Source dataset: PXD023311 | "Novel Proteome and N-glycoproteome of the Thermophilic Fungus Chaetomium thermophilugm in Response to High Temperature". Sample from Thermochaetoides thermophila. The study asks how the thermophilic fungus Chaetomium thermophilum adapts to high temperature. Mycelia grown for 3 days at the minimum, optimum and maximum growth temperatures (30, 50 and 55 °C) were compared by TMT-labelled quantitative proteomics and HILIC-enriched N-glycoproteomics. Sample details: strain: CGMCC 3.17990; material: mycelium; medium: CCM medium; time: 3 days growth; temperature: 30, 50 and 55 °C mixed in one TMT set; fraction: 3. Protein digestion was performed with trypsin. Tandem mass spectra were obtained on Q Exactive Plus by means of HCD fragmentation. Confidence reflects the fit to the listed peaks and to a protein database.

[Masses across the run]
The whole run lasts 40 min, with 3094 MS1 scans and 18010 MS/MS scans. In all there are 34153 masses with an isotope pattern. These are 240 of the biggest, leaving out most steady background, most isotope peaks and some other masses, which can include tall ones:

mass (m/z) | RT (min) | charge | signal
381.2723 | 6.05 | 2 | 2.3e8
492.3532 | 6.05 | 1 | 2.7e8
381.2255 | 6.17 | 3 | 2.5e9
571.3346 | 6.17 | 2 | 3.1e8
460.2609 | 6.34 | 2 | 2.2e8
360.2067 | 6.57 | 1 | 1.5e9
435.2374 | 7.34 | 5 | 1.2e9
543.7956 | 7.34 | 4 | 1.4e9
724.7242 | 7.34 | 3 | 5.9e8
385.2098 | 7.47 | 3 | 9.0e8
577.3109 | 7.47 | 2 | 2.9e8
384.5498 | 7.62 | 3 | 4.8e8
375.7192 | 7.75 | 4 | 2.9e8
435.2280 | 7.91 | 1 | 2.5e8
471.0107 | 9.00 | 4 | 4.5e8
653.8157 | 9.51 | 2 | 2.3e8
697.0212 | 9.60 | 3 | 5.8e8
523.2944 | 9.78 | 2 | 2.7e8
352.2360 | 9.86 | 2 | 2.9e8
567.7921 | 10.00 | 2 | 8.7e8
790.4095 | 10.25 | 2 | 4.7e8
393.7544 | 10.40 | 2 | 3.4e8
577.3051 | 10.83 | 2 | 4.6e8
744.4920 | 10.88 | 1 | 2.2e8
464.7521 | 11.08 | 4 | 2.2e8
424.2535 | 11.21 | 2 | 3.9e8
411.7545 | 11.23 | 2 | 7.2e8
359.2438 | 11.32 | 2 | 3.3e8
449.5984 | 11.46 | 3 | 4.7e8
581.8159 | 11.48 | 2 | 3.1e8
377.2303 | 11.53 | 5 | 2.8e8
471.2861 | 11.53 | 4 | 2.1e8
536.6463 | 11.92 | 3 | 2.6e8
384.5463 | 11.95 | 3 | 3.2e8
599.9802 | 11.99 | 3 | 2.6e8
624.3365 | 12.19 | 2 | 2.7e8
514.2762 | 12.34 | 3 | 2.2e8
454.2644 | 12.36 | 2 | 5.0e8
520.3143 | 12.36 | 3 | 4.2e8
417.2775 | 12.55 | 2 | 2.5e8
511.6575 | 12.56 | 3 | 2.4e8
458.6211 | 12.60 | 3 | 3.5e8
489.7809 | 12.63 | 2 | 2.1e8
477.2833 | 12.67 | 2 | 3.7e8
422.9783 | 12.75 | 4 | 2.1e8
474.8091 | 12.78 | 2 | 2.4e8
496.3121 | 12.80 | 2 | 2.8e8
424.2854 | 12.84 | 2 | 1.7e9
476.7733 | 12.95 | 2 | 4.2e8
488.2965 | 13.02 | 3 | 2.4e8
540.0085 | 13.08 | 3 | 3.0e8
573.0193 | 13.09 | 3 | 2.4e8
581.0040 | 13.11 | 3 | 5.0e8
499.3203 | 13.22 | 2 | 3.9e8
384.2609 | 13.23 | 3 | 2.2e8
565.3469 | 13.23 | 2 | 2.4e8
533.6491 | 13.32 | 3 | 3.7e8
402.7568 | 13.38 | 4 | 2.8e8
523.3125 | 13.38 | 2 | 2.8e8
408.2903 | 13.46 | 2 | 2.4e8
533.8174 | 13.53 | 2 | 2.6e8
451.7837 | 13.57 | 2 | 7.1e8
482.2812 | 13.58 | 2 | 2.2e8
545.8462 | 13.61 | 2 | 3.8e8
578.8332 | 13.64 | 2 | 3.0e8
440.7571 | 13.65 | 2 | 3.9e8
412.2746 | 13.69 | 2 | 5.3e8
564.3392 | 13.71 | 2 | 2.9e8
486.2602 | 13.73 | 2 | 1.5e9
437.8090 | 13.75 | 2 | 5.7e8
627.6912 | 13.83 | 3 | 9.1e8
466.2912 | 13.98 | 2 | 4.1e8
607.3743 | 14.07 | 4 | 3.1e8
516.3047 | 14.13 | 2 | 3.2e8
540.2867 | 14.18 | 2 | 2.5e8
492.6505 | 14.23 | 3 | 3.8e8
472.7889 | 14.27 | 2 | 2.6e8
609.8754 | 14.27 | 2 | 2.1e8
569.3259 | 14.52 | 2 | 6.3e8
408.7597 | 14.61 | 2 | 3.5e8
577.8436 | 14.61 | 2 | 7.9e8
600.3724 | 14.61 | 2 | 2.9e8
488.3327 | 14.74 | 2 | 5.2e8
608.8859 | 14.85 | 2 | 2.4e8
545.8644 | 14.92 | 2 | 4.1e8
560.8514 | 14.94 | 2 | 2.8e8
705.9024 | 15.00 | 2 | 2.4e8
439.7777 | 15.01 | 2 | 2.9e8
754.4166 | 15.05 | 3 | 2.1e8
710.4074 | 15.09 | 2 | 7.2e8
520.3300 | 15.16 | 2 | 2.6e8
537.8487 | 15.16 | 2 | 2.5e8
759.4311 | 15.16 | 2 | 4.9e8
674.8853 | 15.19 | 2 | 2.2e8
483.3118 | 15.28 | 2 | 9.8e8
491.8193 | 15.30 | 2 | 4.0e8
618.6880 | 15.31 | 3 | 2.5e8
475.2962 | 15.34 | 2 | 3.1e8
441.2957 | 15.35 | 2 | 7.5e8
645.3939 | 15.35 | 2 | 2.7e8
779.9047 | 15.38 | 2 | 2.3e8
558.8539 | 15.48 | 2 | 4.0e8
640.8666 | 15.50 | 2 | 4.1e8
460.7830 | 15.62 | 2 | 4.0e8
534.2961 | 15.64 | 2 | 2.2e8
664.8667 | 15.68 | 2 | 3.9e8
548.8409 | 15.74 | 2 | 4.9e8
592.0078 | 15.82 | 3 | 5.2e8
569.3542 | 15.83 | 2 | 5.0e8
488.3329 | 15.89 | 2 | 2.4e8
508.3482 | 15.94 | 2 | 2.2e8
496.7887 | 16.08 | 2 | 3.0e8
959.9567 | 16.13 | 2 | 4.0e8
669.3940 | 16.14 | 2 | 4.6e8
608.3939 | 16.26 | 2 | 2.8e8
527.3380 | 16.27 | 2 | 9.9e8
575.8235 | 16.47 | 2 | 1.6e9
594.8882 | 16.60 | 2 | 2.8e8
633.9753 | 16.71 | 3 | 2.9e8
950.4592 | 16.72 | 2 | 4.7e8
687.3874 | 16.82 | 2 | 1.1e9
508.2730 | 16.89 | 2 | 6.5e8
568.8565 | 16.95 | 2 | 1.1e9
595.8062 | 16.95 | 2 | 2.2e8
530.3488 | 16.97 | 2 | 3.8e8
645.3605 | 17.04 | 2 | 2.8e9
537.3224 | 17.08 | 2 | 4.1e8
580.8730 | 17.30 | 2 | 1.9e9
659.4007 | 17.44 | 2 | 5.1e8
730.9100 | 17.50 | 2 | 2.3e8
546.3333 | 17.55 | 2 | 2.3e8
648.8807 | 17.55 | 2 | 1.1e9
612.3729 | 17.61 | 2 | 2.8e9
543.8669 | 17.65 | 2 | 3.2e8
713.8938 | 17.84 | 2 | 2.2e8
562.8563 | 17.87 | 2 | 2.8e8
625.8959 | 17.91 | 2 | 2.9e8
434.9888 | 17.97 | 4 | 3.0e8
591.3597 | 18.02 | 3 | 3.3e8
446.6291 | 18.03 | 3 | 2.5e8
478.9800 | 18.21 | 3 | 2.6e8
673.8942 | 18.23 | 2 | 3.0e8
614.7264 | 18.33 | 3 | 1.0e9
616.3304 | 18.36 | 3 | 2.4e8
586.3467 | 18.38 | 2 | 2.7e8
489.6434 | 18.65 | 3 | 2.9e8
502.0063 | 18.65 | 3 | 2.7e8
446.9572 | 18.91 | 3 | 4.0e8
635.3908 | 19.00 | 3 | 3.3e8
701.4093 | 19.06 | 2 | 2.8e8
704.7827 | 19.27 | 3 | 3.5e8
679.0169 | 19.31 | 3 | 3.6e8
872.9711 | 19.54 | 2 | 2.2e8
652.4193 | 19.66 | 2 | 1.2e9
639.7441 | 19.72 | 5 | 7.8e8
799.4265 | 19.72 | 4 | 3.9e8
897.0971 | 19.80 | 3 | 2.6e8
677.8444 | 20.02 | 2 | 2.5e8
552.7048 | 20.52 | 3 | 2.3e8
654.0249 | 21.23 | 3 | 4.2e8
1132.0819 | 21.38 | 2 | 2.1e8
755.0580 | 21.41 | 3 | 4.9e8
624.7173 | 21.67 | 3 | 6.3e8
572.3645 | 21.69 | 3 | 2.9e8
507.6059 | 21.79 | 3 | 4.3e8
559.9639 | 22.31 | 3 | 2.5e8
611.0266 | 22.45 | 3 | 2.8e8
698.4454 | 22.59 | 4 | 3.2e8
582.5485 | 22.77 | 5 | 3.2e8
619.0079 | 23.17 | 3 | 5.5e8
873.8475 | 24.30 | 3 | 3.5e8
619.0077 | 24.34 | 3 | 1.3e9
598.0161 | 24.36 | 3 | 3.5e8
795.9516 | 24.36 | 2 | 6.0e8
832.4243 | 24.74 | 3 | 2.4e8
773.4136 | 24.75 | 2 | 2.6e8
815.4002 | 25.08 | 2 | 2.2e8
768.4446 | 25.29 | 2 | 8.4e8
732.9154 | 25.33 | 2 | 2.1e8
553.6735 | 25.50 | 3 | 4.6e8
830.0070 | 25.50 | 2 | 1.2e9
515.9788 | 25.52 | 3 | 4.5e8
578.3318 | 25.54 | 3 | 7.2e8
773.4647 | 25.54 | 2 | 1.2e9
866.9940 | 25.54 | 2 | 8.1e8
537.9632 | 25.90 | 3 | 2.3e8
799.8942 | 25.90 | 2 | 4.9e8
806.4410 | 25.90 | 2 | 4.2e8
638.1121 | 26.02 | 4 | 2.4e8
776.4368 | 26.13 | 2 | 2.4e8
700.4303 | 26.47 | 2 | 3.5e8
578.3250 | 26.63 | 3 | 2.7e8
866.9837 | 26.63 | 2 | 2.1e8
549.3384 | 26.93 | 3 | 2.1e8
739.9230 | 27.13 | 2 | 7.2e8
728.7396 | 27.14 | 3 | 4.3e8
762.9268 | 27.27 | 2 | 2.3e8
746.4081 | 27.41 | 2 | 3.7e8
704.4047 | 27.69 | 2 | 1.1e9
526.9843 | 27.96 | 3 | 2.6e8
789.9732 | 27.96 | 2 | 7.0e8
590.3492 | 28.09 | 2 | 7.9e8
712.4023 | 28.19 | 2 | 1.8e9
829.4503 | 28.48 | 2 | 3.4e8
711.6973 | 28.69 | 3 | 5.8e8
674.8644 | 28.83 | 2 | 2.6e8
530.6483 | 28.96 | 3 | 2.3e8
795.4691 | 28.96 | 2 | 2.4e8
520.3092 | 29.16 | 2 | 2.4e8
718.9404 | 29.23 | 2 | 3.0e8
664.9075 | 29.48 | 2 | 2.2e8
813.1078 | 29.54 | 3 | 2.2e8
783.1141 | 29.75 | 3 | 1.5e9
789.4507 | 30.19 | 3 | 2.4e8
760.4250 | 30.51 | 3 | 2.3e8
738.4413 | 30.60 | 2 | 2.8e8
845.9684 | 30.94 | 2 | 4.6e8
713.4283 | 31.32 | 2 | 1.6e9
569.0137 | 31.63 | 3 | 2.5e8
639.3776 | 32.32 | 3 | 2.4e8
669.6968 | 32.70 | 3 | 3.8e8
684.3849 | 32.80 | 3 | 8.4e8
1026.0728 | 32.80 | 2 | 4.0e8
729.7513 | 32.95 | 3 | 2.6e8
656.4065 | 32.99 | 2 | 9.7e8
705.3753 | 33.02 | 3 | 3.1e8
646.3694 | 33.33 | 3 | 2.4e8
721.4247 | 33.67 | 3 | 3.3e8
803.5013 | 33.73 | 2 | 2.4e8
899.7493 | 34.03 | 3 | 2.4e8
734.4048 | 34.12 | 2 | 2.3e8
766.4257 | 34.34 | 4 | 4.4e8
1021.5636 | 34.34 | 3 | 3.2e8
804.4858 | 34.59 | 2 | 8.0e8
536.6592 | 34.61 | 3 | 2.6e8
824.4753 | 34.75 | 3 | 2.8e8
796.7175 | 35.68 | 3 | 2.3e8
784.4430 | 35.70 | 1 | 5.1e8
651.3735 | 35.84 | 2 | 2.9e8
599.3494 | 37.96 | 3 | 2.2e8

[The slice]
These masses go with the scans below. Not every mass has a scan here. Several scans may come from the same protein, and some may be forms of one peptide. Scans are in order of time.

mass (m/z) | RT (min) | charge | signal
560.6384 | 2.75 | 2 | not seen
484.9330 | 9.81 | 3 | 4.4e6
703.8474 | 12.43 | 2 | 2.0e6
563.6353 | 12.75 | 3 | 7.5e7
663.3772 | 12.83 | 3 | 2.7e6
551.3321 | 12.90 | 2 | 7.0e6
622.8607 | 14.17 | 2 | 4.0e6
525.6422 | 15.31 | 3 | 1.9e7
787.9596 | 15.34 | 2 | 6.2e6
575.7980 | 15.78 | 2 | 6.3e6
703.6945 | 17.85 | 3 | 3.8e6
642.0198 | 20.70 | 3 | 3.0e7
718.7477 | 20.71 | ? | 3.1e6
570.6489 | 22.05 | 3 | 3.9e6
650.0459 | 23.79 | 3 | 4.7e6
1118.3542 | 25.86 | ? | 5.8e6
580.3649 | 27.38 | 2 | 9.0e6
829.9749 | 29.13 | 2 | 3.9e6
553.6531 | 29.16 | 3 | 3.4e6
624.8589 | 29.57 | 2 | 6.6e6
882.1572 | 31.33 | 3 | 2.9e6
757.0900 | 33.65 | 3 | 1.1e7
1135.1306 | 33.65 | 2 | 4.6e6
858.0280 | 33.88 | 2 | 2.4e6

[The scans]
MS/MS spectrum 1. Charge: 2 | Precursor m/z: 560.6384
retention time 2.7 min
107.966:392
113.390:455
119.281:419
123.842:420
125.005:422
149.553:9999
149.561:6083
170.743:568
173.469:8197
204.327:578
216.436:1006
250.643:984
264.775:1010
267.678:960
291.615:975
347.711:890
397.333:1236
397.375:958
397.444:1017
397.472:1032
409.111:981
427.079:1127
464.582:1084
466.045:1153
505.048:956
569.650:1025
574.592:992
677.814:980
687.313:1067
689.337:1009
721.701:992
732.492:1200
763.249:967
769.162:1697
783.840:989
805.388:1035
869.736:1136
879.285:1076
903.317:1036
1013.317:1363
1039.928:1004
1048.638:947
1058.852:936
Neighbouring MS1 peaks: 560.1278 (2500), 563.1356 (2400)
Fragment annotation: no assignments
Sequences that fit: no confident match

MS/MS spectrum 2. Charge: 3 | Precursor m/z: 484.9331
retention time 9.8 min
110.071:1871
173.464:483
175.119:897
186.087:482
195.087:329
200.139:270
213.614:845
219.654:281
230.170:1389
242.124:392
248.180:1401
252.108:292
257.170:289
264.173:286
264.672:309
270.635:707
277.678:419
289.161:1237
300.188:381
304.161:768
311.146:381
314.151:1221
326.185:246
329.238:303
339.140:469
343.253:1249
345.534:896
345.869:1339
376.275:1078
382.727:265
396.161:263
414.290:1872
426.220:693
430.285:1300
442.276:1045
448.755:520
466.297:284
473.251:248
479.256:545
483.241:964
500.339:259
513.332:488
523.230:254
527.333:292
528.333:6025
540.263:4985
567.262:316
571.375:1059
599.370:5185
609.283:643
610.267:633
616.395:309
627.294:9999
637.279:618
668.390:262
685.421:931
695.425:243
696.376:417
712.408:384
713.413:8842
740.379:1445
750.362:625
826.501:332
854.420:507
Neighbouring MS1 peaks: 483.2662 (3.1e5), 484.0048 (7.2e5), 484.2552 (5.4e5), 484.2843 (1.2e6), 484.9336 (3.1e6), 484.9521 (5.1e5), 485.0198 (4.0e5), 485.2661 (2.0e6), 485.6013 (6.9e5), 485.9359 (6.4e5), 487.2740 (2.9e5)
Fragment annotation: 110.071 imm(H) | 175.119 y1 | 186.087 int AN | 195.087 int GH | 213.614 y4^2 | 230.170 intact tag | 242.124 y5^2 | 252.108 int GGH | 270.635 y6^2 | 289.161 y3 | 314.151 y7^2 | 339.140 int SGGH | 343.253 b1 | 414.290 b2 | 426.220 y4 | 479.256 prec-NH3^3 | 483.241 y5 | 500.339 a3 | 528.333 b3 | 540.263 y6 | 571.375 a4 | 599.370 b4 | 609.283 y7-H2O | 610.267 y7-NH3 | 627.294 y7 | 685.421 a5 | 713.413 b5 | 740.379 y8 | 826.501 b6 | 854.420 y9
Sequences that fit:
1) (tmt)-LANANISGGHGGR, high, 99%
Source protein: Eukaryotic translation initiation factor 3 subunit M (CTHT_0054340, G0SBP8, Chaetomium thermophilum)

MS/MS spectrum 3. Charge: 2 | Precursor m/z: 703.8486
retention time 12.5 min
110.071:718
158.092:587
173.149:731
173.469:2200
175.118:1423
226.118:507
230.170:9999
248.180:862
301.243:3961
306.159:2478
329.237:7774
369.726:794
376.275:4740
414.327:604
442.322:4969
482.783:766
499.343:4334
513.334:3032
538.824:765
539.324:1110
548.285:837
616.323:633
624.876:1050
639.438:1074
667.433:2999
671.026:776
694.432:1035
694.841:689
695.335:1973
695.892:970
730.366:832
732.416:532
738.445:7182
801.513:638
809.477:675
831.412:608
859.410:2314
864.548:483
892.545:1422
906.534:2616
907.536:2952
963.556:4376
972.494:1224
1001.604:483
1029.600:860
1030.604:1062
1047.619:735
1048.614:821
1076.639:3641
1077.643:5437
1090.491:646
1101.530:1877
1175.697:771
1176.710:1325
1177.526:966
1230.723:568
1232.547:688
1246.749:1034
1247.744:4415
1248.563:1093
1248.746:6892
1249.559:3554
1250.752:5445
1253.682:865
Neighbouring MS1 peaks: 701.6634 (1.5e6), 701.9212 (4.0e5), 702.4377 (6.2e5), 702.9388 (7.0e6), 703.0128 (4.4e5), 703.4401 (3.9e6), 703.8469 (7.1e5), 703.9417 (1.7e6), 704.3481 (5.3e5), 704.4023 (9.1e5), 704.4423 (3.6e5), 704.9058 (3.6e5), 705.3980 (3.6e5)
Fragment annotation: 158.092 y1-NH3 | 175.118 y1 | 230.170 intact tag | 306.159 y2 | 548.285 y4 | 616.323 b4 | 694.841 prec-H2O^2 | 695.335 prec-NH3^2 | 730.366 b5 | 831.412 a6 | 859.410 b6 | 972.494 b7 | 1090.491 y9 | 1101.530 b8
Sequences that fit:
1) (tmt)-SNANNELEMR, fairly high, 90%
Source protein: Putative specific transcriptional repressor protein (CTHT_0028340, G0S7J2, Chaetomium thermophilum)
Probably co-isolated: (tmt)-VLGPAPQHK(tmt) [z=2] - 376.275 y1 | 442.322 b2 | 499.343 b3 | 513.334 y2 | 667.433 b5 | 738.445 y4 | 809.477 y5 | 892.545 b7 | 906.534 y6 | 963.556 y7 | 1029.600 b8 | 1076.639 y8

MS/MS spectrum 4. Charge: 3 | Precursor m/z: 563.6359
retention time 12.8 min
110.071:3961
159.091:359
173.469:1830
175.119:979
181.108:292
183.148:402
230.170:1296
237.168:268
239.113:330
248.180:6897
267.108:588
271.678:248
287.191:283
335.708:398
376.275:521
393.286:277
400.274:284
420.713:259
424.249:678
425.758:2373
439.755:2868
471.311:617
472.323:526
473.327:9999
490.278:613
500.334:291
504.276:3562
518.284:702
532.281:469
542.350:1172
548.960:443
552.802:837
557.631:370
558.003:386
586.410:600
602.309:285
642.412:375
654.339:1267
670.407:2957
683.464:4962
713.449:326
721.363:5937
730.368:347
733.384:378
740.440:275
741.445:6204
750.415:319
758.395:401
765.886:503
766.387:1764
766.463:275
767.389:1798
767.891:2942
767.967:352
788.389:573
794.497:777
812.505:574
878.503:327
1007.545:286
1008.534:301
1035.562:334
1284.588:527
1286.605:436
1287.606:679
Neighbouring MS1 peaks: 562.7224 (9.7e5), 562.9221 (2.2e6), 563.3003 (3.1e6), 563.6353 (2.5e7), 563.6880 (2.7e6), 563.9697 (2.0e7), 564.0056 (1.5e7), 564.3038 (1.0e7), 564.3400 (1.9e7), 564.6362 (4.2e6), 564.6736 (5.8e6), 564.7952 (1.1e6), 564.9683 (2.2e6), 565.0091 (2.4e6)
Fragment annotation: no assignments
Sequences that fit: not identified
A peptide near this m/z would explain some peaks: (tmt)-AVAAQAHEPIPK(tmt) [z=3] - 376.275 y1 | 400.274 b2 | 471.311 b3 | 473.327 y2 | 542.350 b4 | 586.410 y3 | 670.407 b5 | 683.464 y4 | 741.445 b6 | 812.505 y5 | 878.503 b7 | 1007.545 b8

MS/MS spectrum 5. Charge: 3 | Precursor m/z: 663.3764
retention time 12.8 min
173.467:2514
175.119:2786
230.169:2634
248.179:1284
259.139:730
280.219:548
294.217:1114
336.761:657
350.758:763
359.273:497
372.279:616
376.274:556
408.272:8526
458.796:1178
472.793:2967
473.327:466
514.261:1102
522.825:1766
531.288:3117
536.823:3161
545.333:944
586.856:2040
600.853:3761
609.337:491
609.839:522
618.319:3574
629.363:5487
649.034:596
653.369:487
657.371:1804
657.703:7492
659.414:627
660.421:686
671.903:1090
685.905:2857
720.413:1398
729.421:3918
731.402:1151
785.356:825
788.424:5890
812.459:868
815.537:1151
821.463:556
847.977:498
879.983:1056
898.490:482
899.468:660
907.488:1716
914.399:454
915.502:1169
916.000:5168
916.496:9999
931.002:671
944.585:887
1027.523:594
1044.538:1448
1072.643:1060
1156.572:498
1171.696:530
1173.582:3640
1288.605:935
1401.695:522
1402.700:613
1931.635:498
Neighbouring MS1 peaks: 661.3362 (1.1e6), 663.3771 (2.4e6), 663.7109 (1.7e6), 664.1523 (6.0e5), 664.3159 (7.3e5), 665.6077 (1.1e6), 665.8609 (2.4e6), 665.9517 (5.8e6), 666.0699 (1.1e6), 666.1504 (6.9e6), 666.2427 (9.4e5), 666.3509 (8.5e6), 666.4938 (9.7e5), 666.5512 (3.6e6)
Fragment annotation: 175.119 y1 | 230.169 intact tag | 259.139 y2-NH3 | 294.217 b1^2 | 350.758 b2^2 | 408.272 b3^2 | 472.793 b4^2 | 514.261 y5-NH3 | 531.288 y5 | 536.823 b5^2 | 600.853 b6^2 | 618.319 y6 | 629.363 b7^2 | 657.371 prec-H2O^3 | 657.703 prec-NH3^3 | 685.905 b8^2 | 720.413 b9-H2O^2 | 729.421 b9^2 | 731.402 y7 | 788.424 y8 | 812.459 b11-H2O^2 | 815.537 b3 | 821.463 b11^2 | 847.977 b12-H2O^2 | 944.585 b4 | 1027.523 y10-NH3 | 1044.538 y10 | 1072.643 b5 | 1173.582 y11 | 1288.605 y12 | 1401.695 y13 | 1402.700 y13 M+1
Sequences that fit:
1) (tmt)-K(tmt)LDEQQGLSPSATR, high, 99%
Source protein: Non-specific serine/threonine protein kinase (CTHT_0029300, G0S842, Chaetomium thermophilum)

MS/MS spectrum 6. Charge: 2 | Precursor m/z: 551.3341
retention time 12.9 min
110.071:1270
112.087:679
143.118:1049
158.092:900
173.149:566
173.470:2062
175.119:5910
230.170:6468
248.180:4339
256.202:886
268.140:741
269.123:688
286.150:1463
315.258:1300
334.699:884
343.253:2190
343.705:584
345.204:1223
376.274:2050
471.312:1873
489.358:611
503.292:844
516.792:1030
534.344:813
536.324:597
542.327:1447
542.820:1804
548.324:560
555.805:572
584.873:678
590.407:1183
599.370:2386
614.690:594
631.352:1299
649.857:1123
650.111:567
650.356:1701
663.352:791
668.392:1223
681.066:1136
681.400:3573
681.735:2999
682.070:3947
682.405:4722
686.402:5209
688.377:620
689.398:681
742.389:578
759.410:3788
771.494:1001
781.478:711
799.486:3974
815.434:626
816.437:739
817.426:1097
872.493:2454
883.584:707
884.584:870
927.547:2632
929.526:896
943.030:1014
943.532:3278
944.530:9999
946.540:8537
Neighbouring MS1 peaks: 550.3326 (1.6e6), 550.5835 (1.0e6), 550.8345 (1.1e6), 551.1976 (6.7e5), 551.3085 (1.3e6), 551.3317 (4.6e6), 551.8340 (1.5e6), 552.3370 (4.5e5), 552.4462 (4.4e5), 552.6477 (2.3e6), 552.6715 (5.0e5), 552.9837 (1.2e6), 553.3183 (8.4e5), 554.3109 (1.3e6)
Fragment annotation: 112.087 imm(R-NH3) | 158.092 y1-NH3 | 175.119 y1 | 230.170 intact tag | 286.150 y2-NH3 | 315.258 a1 | 343.253 b1 | 471.312 b2 | 503.292 y4 | 542.327 prec-H2O^2 | 542.820 prec-NH3^2 | 599.370 b3 | 631.352 y5 | 668.392 b4-H2O | 686.402 b4 | 742.389 y6-NH3 | 759.410 y6 | 771.494 a5 | 781.478 b5-H2O | 799.486 b5 | 927.547 b6
Sequences that fit:
1) (tmt)-LQQSLQR, high, 99%
Source protein: Uncharacterized protein (CTHT_0013540, G0S1G7, Chaetomium thermophilum)

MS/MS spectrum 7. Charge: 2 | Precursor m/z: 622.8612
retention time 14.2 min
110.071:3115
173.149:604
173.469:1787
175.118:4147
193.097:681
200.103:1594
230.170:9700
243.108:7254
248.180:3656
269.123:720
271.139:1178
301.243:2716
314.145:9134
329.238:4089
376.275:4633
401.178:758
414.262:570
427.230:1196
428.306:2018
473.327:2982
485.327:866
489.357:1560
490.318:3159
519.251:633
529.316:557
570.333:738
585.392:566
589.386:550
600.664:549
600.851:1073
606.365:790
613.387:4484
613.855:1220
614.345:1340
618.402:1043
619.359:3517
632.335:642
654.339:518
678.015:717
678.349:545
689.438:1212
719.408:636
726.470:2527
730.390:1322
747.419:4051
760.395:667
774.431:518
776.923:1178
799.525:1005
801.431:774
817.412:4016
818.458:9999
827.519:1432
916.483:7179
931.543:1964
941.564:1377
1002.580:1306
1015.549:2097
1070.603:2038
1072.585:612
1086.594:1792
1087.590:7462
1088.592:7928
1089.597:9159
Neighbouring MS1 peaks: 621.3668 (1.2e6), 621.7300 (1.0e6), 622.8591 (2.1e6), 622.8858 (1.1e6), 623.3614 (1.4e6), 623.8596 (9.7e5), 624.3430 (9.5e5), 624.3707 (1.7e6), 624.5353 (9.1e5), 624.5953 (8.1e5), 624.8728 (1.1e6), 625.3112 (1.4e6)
Fragment annotation: 175.118 y1 | 230.170 intact tag | 301.243 a1 | 329.238 b1 | 401.178 y3-NH3 | 428.306 b2 | 485.327 b3 | 519.251 y4 | 585.392 a4 | 613.387 b4 | 613.855 prec-H2O^2 | 614.345 prec-NH3^2 | 632.335 y5 | 726.470 b5 | 760.395 y6 | 799.525 a6 | 817.412 y7 | 827.519 b6 | 916.483 y8 | 941.564 b7 | 1070.603 b8
Sequences that fit:
1) (tmt)-VVGQITNER, high, 99%
Source protein: Myosin-1 (CTHT_0058670, G0SCX1, Chaetomium thermophilum)

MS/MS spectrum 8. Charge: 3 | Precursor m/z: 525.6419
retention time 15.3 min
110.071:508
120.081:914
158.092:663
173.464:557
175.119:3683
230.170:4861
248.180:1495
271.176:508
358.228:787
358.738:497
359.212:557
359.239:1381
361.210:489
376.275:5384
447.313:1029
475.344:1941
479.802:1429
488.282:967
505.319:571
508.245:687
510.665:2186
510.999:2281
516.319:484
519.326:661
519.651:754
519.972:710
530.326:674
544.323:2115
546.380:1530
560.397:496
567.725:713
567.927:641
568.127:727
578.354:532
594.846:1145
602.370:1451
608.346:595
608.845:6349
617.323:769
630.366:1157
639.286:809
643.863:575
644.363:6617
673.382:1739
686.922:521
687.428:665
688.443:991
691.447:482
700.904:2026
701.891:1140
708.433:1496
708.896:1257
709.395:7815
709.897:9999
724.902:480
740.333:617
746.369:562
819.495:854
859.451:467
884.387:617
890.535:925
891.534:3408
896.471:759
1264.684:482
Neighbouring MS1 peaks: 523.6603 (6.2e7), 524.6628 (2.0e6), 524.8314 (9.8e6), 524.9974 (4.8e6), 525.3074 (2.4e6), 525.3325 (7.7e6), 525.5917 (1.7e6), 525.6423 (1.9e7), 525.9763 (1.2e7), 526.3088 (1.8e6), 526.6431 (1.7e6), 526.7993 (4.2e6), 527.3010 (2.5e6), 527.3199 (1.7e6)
Fragment annotation: 158.092 y1-NH3 | 175.119 y1 | 230.170 intact tag | 271.176 y2-NH3 | 358.738 b2^2 | 359.212 b1 | 359.239 y3 | 479.802 b4^2 | 488.282 y4 | 519.972 prec-NH3^3 | 544.323 b5^2 | 608.845 b6^2 | 617.323 y5 | 644.363 b7^2 | 700.904 b8^2 | 746.369 y6 | 859.451 y7
Sequences that fit:
1) (tmt)-EK(tmt)LEEEALR, high, 99%
Source protein: Uncharacterized protein (CTHT_0003030, G0RZI0, Chaetomium thermophilum)

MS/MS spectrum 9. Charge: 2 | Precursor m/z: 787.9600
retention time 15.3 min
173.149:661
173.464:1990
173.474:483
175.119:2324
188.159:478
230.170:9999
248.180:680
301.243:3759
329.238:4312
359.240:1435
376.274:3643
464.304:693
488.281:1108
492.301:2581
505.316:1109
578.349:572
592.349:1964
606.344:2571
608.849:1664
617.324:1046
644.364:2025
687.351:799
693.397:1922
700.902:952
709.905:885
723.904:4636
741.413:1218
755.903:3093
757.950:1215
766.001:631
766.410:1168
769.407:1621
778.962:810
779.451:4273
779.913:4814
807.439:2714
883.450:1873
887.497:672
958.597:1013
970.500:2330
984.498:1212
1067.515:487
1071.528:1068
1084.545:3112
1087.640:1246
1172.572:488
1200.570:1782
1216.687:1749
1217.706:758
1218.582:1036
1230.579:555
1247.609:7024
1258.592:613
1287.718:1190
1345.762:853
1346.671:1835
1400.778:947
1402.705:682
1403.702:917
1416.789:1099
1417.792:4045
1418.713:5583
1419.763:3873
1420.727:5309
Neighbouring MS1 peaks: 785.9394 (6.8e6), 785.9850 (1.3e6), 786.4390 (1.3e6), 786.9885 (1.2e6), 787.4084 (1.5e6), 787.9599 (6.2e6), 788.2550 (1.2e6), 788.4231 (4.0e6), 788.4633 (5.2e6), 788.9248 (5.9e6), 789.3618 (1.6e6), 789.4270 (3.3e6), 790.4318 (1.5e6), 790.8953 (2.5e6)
The same neutral mass as scan 8, at another charge and at about the same time. Shared peaks include scan 8's b6^2, b7^2, b8^2, y1, y3, y4 and y5.
Fragment annotation: 175.119 y1 | 230.170 intact tag | 359.240 y3 | 488.281 y4 | 608.849 b6^2 | 617.324 y5 | 644.364 b7^2 | 700.902 b8^2 | 778.962 prec-H2O^2 | 779.451 prec-NH3^2 | 958.597 b4 | 1087.640 b5 | 1216.687 b6 | 1287.718 b7
Sequences that fit:
1) (tmt)-EK(tmt)LEEEALR, high, 99%
Source protein: Uncharacterized protein (CTHT_0003030, G0RZI0, Chaetomium thermophilum)
Probably co-isolated: (tmt)-VYNYNTSEK(tmt) [z=2] - 376.274 y1 | 492.301 b2 | 505.316 y2 | 592.349 y3 | 606.344 b3 | 693.397 y4 | 769.407 b4 | 807.439 y5 | 883.450 b5 | 970.500 y6 | 984.498 b6 | 1071.528 b7 | 1084.545 y7 | 1200.570 b8 | 1247.609 y8

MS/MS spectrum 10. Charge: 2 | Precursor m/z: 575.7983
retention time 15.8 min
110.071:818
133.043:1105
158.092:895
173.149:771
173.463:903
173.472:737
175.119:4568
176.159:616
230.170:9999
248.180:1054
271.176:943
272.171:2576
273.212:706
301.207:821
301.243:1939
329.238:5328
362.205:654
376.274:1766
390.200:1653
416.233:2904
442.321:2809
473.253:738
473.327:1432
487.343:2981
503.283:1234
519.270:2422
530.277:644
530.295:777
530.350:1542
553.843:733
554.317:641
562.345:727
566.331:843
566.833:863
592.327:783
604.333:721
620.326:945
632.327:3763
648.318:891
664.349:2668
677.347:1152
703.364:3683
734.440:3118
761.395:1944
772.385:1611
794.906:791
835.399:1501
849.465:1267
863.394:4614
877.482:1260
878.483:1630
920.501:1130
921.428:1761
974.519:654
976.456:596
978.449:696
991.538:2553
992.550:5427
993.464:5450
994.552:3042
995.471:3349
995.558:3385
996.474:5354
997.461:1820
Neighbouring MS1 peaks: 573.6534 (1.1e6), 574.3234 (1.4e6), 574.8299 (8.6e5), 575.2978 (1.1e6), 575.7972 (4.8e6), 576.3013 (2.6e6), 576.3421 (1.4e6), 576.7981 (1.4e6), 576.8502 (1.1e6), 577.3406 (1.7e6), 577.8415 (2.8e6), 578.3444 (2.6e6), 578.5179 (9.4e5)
Fragment annotation: 133.043 imm(C(cam)) | 158.092 y1-NH3 | 175.119 y1 | 230.170 intact tag | 271.176 y2-NH3 | 362.205 a1 | 390.200 b1 | 503.283 b2 | 519.270 y4 | 604.333 a3 | 632.327 b3 | 648.318 y5 | 703.364 b4 | 761.395 y6 | 835.399 a5 | 863.394 b5
Sequences that fit:
1) (tmt)-C(cam)LEAC(cam)IR, high, 99%
Source protein: Xylanolytic transcriptional activator regulatory domain-containing protein (CTHT_0033500, G0S5T0, Chaetomium thermophilum)

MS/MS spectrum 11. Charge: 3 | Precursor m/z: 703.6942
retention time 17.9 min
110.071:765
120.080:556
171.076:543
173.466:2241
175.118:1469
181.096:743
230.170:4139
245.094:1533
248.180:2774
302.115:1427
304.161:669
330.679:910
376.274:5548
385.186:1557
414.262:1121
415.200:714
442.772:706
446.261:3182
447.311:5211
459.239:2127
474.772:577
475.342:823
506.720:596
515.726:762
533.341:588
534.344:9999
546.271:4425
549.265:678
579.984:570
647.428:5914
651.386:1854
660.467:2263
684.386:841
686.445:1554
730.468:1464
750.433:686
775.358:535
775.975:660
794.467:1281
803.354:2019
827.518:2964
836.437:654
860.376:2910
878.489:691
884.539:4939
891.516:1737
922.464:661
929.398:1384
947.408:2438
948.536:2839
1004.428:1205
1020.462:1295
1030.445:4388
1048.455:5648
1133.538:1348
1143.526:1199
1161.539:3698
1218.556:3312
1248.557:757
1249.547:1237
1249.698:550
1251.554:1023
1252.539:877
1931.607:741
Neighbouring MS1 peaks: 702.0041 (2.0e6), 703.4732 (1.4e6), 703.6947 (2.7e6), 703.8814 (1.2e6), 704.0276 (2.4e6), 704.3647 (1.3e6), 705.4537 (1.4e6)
Fragment annotation: 230.170 intact tag | 245.094 int PM(ox) | 302.115 int GPM(ox) | 376.274 y1 | 414.262 y6-CH4SO^2 | 415.200 int IGPM(ox) | 442.772 y7-CH4SO^2 | 446.261 y6^2 | 447.311 y2 | 459.239 b2 | 474.772 y7^2 | 534.344 y3 | 546.271 b3 | 647.428 y4 | 730.468 y5-CH4SO | 775.358 a5 | 794.467 y5 | 803.354 b5 | 827.518 y6-CH4SO | 860.376 b6 | 884.539 y7-CH4SO | 891.516 y6 | 929.398 b7-H2O | 947.408 b7 | 948.536 y7 | 1020.462 a8 | 1030.445 b8-H2O | 1048.455 b8 | 1133.538 a9 | 1143.526 b9-H2O | 1161.539 b9 | 1218.556 b10 | 1249.698 y10
Sequences that fit:
1) (tmt)-NDSPC(cam)GSTIGPM(ox)LSAK(tmt), high, 99%
Source protein: aspartyl aminopeptidase (CTHT_0070450, G0SHL4, Chaetomium thermophilum)

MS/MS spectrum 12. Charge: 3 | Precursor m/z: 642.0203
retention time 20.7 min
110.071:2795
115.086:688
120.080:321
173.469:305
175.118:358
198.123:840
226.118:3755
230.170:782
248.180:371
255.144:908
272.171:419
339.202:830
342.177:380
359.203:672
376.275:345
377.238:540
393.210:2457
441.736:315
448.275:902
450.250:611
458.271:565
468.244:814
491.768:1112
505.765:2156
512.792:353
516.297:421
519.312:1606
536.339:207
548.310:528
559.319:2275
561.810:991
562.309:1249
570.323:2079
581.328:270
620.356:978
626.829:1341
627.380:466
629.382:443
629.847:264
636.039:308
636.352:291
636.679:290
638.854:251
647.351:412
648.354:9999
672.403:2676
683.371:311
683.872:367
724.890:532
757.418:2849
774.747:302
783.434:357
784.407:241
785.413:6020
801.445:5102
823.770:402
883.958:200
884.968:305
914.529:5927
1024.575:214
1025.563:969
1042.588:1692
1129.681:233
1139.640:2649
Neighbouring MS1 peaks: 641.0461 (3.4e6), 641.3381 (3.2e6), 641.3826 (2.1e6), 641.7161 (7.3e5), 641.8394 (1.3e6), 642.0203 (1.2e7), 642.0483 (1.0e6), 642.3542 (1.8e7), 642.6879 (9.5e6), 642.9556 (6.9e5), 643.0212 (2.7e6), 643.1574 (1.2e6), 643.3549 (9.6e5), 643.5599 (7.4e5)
Fragment annotation: 110.071 imm(H) | 120.080 imm(F) | 175.118 y1 | 198.123 int PQ-CO | 226.118 int PQ | 230.170 intact tag | 255.144 y2-NH3 | 272.171 y2 | 339.202 int PQI | 342.177 y3-NH3 | 359.203 y3 | 377.238 b1 | 393.210 b5^2 | 441.736 b6^2 | 448.275 b2 | 458.271 y4 | 468.244 int PQIE | 505.765 b7^2 | 512.792 y9-H2O^2 | 519.312 b3 | 559.319 y5 | 561.810 y10-NH3^2 | 562.309 b8^2 | 570.323 y10^2 | 581.328 int PQIEI | 620.356 a4 | 626.829 b9^2 | 629.847 y11-H2O^2 | 638.854 y11^2 | 648.354 b4 | 672.403 y6 | 683.371 b10^2 | 683.872 b10^2 M+1 | 724.890 b11-H2O^2 | 757.418 a5 | 783.434 b12^2 | 785.413 b5 | 801.445 y7 | 914.529 y8 | 1024.575 y9-H2O | 1025.563 y9-NH3 | 1042.588 y9 | 1139.640 y10
Sequences that fit:
1) (tmt)-FAAEHPQIEITVSPR, high, 99%
Source protein: Large ribosomal subunit protein mL43 (CTHT_0025660, G0S614, Chaetomium thermophilum)

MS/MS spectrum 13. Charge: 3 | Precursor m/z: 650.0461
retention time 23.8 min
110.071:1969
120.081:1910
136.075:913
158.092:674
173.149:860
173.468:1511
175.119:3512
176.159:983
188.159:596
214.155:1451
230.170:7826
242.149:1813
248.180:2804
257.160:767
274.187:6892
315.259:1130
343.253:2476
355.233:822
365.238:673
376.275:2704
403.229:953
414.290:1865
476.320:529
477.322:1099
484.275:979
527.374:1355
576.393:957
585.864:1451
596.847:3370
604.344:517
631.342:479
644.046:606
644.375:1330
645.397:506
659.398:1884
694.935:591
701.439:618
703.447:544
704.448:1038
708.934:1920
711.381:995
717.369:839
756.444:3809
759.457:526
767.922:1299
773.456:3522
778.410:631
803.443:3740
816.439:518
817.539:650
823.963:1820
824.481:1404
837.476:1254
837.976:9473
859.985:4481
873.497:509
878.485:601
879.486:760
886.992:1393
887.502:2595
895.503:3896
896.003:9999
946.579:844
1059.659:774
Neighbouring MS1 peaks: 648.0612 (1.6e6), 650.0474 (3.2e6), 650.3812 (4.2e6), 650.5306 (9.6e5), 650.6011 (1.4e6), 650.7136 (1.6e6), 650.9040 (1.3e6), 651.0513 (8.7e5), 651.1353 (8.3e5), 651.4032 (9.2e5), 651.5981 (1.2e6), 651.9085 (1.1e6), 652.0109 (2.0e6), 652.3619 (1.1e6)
Fragment annotation: 120.081 imm(F) | 158.092 y1-NH3 | 175.119 y1 | 230.170 intact tag | 242.149 int ALG | 257.160 y2-NH3 | 274.187 y2 | 315.259 a1 | 343.253 b1 | 403.229 y3 | 414.290 b2 | 527.374 b3 | 585.864 b7^2 | 631.342 y5 | 644.046 prec-H2O^3 | 644.375 prec-NH3^3 | 659.398 b8^2 | 708.934 b9^2 | 711.381 y10^2 | 767.922 y11^2 | 773.456 b10^2 | 778.410 y6 | 803.443 y12^2 | 837.976 b11^2 | 887.502 b12^2
Sequences that fit:
1) (tmt)-LALGGD(cam)K(tmt)FVEEVR, low, 40%
2) (tmt)-LALGD(cam)GK(tmt)FVEEVR, very low, 15%
The order of two neighbouring residues is in doubt.
Source protein: Probable Xaa-Pro aminopeptidase P (CTHT_0022480, G0S4E0, Chaetomium thermophilum), if the peptide is right

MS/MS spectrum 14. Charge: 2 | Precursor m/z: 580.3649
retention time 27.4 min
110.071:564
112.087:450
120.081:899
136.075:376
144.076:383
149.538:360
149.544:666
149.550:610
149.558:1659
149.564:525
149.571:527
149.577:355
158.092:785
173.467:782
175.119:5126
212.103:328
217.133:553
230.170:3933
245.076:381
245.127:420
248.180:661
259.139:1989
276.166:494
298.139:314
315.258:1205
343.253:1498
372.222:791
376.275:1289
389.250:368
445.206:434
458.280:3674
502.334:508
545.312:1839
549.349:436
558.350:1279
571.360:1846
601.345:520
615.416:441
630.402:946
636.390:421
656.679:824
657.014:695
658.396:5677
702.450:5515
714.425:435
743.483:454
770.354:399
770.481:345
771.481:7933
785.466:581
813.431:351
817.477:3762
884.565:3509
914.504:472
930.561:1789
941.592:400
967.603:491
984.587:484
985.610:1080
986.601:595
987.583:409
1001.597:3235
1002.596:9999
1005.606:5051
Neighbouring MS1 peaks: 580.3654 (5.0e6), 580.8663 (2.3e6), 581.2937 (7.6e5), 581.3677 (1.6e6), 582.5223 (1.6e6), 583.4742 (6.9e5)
Fragment annotation: 112.087 imm(R-NH3) | 158.092 y1-NH3 | 175.119 y1 | 230.170 intact tag | 259.139 y2-NH3 | 276.166 y2 | 315.258 a1 | 343.253 b1 | 372.222 y3-NH3 | 389.250 y3 | 458.280 b2 | 502.334 y4 | 545.312 b3 | 571.360 prec-H2O^2 | 615.416 y5 | 630.402 a4 | 658.396 b4 | 702.450 y6 | 743.483 a5 | 771.481 b5 | 817.477 y7 | 884.565 b6 | 967.603 b7-H2O | 985.610 b7
Sequences that fit:
1) (tmt)-IDSILLTR, high, 99%
Source protein: KH RNA-binding domain-containing protein (CTHT_0029580, G0S8E3, Chaetomium thermophilum)

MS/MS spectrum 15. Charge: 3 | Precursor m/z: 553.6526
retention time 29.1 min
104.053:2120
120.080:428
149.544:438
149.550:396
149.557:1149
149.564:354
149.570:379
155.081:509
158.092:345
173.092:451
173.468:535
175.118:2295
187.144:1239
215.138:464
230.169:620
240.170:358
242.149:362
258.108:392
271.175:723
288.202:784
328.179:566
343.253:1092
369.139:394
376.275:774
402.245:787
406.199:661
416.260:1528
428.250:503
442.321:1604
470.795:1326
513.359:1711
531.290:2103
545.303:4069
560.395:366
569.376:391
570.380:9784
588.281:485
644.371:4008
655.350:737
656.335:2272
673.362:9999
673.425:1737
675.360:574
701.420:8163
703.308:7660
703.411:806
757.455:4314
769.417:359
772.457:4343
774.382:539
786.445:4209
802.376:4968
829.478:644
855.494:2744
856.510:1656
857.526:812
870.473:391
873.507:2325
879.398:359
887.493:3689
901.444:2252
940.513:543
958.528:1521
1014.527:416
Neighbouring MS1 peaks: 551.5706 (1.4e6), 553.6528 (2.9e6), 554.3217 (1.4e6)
Fragment annotation: 104.053 imm(M) | 155.081 int AT-H2O | 158.092 y1-NH3 | 173.092 int AT | 175.118 y1 | 187.144 int TL-CO | 215.138 int TL | 230.169 intact tag | 242.149 int LQ | 258.108 int QE | 271.175 y2-NH3 | 288.202 y2 | 328.179 y5-H2O^2 | 343.253 b1 | 416.260 y3 | 442.321 b2 | 513.359 b3 | 545.303 y4 | 570.380 b4 | 655.350 y5-H2O | 656.335 y5-NH3 | 673.362 y5 | 673.425 a5 | 701.420 b5 | 769.417 y6-NH3 | 772.457 b6 | 786.445 y6 | 855.494 b7-H2O | 870.473 y7-NH3 | 873.507 b7 | 887.493 y7 | 940.513 y8-H2O | 958.528 y8
Sequences that fit:
1) (tmt)-LVAGMATLQEQLR, high, 99%
Source protein: Uncharacterized protein (CTHT_0013540, G0S1G7, Chaetomium thermophilum)

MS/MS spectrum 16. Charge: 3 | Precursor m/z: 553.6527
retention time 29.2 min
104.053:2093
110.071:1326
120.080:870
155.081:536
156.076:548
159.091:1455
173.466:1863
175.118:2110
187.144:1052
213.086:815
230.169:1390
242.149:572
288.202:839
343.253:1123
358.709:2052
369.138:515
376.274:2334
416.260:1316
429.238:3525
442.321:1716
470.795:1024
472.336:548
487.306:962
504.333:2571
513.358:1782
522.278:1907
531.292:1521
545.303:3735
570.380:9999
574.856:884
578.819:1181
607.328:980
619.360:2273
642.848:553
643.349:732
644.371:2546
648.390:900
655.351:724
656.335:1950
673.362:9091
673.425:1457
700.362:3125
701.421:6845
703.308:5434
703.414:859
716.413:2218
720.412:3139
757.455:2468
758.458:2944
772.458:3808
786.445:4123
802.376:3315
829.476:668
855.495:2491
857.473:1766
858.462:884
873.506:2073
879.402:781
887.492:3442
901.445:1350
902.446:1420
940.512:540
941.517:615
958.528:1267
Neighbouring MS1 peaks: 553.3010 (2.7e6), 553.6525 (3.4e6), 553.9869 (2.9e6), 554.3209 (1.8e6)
The same precursor as scan 15 and at about the same time. Shared peaks include that scan's y1, y2, y3, y4, y5, y6, y7 and y8.
Fragment annotation: 104.053 imm(M) | 175.118 y1 | 230.169 intact tag | 242.149 int LQ | 288.202 y2 | 343.253 b1 | 416.260 y3 | 442.321 b2 | 513.358 b3 | 545.303 y4 | 570.380 b4 | 655.351 y5-H2O | 656.335 y5-NH3 | 673.362 y5 | 673.425 a5 | 701.421 b5 | 772.458 b6 | 786.445 y6 | 855.495 b7-H2O | 873.506 b7 | 887.492 y7 | 940.512 y8-H2O | 941.517 y8-H2O M+1 | 958.528 y8
Sequences that fit:
1) (tmt)-LVAGMATLQEQLR, high, 99%
Source protein: Uncharacterized protein (CTHT_0013540, G0S1G7, Chaetomium thermophilum)
Probably co-isolated: (tmt)-TEFIHWIQDVPDQK(tmt) [z=4] - 376.274 y1 | 504.333 y2 | 607.328 b3 | 619.360 y3 | 716.413 y4 | 720.412 b4 | 857.473 b5

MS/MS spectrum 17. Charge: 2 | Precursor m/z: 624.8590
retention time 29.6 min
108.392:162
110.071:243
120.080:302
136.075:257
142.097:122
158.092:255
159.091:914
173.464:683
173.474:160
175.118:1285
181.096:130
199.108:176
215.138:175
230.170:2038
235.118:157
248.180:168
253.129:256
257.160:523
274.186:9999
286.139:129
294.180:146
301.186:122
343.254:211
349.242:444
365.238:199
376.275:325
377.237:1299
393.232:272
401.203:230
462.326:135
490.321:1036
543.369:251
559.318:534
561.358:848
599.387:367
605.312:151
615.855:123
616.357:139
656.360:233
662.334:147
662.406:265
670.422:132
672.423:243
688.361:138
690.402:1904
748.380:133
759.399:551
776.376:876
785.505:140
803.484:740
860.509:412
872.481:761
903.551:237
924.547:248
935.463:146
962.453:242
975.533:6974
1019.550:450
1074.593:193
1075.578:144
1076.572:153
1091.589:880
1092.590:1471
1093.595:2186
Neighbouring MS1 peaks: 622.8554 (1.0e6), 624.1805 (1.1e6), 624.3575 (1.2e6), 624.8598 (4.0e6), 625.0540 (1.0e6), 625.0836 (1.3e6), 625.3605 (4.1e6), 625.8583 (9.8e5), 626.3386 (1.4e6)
Fragment annotation: 120.080 imm(F) | 158.092 y1-NH3 | 175.118 y1 | 230.170 intact tag | 257.160 y2-NH3 | 274.186 y2 | 286.139 int LGD | 349.242 a1 | 377.237 b1 | 462.326 a2 | 490.321 b2 | 559.318 y5 | 561.358 b3 | 615.855 prec-H2O^2 | 616.357 prec-H2O^2 M+1 | 662.406 a4 | 688.361 y6 | 690.402 b4 | 759.399 y7 | 803.484 b5 | 860.509 b6 | 872.481 y8 | 975.533 b7 | 1074.593 b8
Sequences that fit:
1) (tmt)-FLAELGDVR, high, 99%
Source protein: Non-specific serine/threonine protein kinase (CTHT_0029300, G0S842, Chaetomium thermophilum)

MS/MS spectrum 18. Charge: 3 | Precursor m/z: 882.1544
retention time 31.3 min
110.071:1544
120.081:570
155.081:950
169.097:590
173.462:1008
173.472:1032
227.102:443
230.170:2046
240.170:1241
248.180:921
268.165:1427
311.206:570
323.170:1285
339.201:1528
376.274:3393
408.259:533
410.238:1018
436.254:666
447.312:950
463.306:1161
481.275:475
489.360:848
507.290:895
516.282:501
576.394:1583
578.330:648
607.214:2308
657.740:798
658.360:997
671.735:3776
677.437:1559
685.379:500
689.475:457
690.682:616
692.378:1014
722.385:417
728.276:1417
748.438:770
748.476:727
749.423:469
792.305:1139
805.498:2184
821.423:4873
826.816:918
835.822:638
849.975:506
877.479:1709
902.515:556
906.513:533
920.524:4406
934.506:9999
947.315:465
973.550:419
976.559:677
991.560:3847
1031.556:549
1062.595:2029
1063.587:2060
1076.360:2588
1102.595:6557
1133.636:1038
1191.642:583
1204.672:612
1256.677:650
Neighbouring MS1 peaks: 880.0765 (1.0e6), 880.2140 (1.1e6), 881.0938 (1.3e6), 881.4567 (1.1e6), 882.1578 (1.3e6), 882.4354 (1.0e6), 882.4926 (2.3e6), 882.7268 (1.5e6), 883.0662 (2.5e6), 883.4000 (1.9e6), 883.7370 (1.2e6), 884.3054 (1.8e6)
Fragment annotation: 120.081 imm(F) | 155.081 int PG | 169.097 int PA | 230.170 intact tag | 268.165 int PGI | 323.170 int PAPG | 339.201 int APGI | 376.274 y1 | 410.238 int PGIAA | 436.254 int PAPGI | 481.275 int PGIAAA | 489.360 y2 | 507.290 int PAPGIA | 576.394 y3 | 677.437 y4 | 692.378 b4 | 748.476 y5 | 805.498 y6 | 821.423 b5 | 902.515 y7-H2O | 906.513 a6 | 920.524 y7 | 934.506 b6 | 973.550 y8-H2O | 991.560 y8 | 1031.556 b7 | 1062.595 y9 | 1102.595 b8 | 1133.636 y10 | 1204.672 y11 | 1256.677 b10
Sequences that fit:
1) (tmt)-DFTVEIPAPGIAAAAAN(deam)GATSLK(tmt), high, 99%
Source protein: Xylanolytic transcriptional activator regulatory domain-containing protein (CTHT_0033500, G0S5T0, Chaetomium thermophilum)

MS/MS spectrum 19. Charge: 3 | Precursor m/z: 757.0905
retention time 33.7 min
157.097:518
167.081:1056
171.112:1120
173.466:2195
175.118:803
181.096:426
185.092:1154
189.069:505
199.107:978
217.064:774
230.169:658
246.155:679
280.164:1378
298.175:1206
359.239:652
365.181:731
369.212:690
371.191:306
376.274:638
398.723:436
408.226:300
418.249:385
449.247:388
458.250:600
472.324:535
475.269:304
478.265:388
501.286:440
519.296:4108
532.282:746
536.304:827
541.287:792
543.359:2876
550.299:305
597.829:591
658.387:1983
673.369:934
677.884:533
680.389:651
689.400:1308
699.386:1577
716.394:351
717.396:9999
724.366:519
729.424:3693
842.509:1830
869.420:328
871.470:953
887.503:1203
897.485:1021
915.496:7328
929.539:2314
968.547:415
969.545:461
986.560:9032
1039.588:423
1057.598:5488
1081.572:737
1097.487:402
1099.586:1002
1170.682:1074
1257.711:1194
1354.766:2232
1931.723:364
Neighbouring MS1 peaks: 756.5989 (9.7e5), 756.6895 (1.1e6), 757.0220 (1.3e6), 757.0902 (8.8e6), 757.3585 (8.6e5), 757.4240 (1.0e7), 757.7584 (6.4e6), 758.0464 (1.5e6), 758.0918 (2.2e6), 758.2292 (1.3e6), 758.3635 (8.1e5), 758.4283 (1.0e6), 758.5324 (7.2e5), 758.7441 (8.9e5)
Fragment annotation: 157.097 int PS-CO | 167.081 int PS-H2O | 171.112 int TP-CO | 175.118 y1 | 181.096 int TP-H2O | 185.092 int PS | 199.107 int TP | 230.169 intact tag | 246.155 y2 | 280.164 int PSL-H2O | 298.175 int PSL | 359.239 y3 | 369.212 int PSLA | 371.191 int LADA | 418.249 b2 | 472.324 y4 | 501.286 b3-H2O | 519.296 b3 | 543.359 y5 | 658.387 y6 | 677.884 y14^2 | 689.400 a5 | 699.386 b5-H2O | 717.396 b5 | 729.424 y7 | 842.509 y8 | 887.503 a7 | 897.485 b7-H2O | 915.496 b7 | 929.539 y9 | 968.547 y10-H2O | 969.545 y10-H2O M+1 | 986.560 y10 | 1039.588 y11-H2O | 1057.598 y11 | 1081.572 b9-H2O | 1099.586 b9 | 1170.682 y12 | 1257.711 y13 | 1354.766 y14
Sequences that fit:
1) (tmt)-STTPTPTPSLAGSLADALLAR, high, 99%
Source protein: Myosin-1 (CTHT_0058670, G0SCX1, Chaetomium thermophilum)

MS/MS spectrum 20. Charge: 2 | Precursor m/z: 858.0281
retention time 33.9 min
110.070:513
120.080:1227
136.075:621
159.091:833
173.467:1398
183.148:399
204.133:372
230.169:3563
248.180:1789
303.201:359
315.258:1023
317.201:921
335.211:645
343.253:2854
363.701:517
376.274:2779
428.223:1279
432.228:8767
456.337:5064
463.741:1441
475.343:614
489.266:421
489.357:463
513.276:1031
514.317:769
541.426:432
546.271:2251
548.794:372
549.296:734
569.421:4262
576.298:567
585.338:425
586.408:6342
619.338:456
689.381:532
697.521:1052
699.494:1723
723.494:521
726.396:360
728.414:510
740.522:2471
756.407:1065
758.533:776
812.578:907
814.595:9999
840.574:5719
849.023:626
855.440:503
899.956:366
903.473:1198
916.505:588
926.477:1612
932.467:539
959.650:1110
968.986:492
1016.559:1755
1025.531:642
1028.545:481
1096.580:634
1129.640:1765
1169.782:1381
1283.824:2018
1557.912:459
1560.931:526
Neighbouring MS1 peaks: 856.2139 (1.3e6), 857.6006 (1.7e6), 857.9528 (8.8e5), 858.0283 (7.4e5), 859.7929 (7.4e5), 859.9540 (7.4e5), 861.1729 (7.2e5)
Fragment annotation: 120.080 imm(F) | 230.169 intact tag | 317.201 b1 | 376.274 y1 | 432.228 b2 | 489.357 y2 | 546.271 b3 | 586.408 y3 | 699.494 y4 | 728.414 a5 | 756.407 b5 | 812.578 y5 | 849.023 prec-H2O^2 | 903.473 b6 | 959.650 y6 | 1016.559 b7 | 1129.640 b8 | 1169.782 y8 | 1283.824 y9
Sequences that fit:
1) (tmt)-SN(deam)NPIFLLPLK(tmt), high, 99%
Source protein: Probable Xaa-Pro aminopeptidase P (CTHT_0022480, G0S4E0, Chaetomium thermophilum)

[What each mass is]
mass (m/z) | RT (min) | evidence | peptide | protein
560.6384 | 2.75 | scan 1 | unknown | -
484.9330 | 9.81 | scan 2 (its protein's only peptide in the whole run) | (tmt)-LANANISGGHGGR | Eukaryotic translation initiation factor 3 subunit M (G0SBP8) (rests on one peptide)
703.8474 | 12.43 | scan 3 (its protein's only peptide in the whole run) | (tmt)-SNANNELEMR | Putative specific transcriptional repressor protein (G0S7J2) (rests on one peptide)
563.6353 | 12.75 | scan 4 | unknown | -
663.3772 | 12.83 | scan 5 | (tmt)-K(tmt)LDEQQGLSPSATR | Non-specific serine/threonine protein kinase (G0S842)
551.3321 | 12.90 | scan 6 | (tmt)-LQQSLQR | Uncharacterized protein (G0S1G7)
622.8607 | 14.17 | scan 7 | (tmt)-VVGQITNER | Myosin-1 (G0SCX1)
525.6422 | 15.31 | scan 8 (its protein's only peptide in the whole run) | (tmt)-EK(tmt)LEEEALR | Uncharacterized protein (G0RZI0) (rests on one peptide)
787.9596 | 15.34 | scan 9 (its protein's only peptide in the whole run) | (tmt)-EK(tmt)LEEEALR | Uncharacterized protein (G0RZI0) (rests on one peptide)
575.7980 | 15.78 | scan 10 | (tmt)-C(cam)LEAC(cam)IR | Xylanolytic transcriptional activator regulatory domain-containing protein (G0S5T0)
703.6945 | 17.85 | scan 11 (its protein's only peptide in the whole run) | (tmt)-NDSPC(cam)GSTIGPM(ox)LSAK(tmt) | aspartyl aminopeptidase (G0SHL4) (rests on one peptide)
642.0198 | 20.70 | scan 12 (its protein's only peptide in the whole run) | (tmt)-FAAEHPQIEITVSPR | Large ribosomal subunit protein mL43 (G0S614) (rests on one peptide)
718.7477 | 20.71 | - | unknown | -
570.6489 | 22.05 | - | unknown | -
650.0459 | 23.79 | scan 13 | (tmt)-LALGGD(cam)K(tmt)FVEEVR (only a guess) | Probable Xaa-Pro aminopeptidase P (G0S4E0), if the peptide is right
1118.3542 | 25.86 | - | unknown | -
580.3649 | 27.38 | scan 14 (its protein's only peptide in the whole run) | (tmt)-IDSILLTR | KH RNA-binding domain-containing protein (G0S8E3) (rests on one peptide)
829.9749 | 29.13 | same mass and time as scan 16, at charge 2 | (tmt)-LVAGMATLQEQLR | Uncharacterized protein (G0S1G7)
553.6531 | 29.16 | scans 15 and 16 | (tmt)-LVAGMATLQEQLR | Uncharacterized protein (G0S1G7)
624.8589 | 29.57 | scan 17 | (tmt)-FLAELGDVR | Non-specific serine/threonine protein kinase (G0S842)
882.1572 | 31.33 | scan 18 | (tmt)-DFTVEIPAPGIAAAAAN(deam)GATSLK(tmt) | Xylanolytic transcriptional activator regulatory domain-containing protein (G0S5T0)
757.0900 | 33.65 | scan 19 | (tmt)-STTPTPTPSLAGSLADALLAR | Myosin-1 (G0SCX1)
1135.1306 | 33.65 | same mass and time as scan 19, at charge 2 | (tmt)-STTPTPTPSLAGSLADALLAR | Myosin-1 (G0SCX1)
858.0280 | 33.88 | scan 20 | (tmt)-SN(deam)NPIFLLPLK(tmt) | Probable Xaa-Pro aminopeptidase P (G0S4E0)

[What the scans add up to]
- Scans 5 and 17: 2 peptides of Non-specific serine/threonine protein kinase (CTHT_0029300, G0S842, Chaetomium thermophilum). These scans cover residues 2080-2093 and 2612-2620 of its 3893 residues.
- Scans 6, 15 and 16: 2 peptides of Uncharacterized protein (CTHT_0013540, G0S1G7, Chaetomium thermophilum). These scans cover residues 538-550 and 788-794 of its 1012 residues.
- Scans 7 and 19: 2 peptides of Myosin-1 (CTHT_0058670, G0SCX1, Chaetomium thermophilum). These scans cover residues 223-231 and 1180-1200 of its 1214 residues.
- Scans 10 and 18: 2 peptides of Xylanolytic transcriptional activator regulatory domain-containing protein (CTHT_0033500, G0S5T0, Chaetomium thermophilum). These scans cover residues 46-68 and 575-581 of its 675 residues.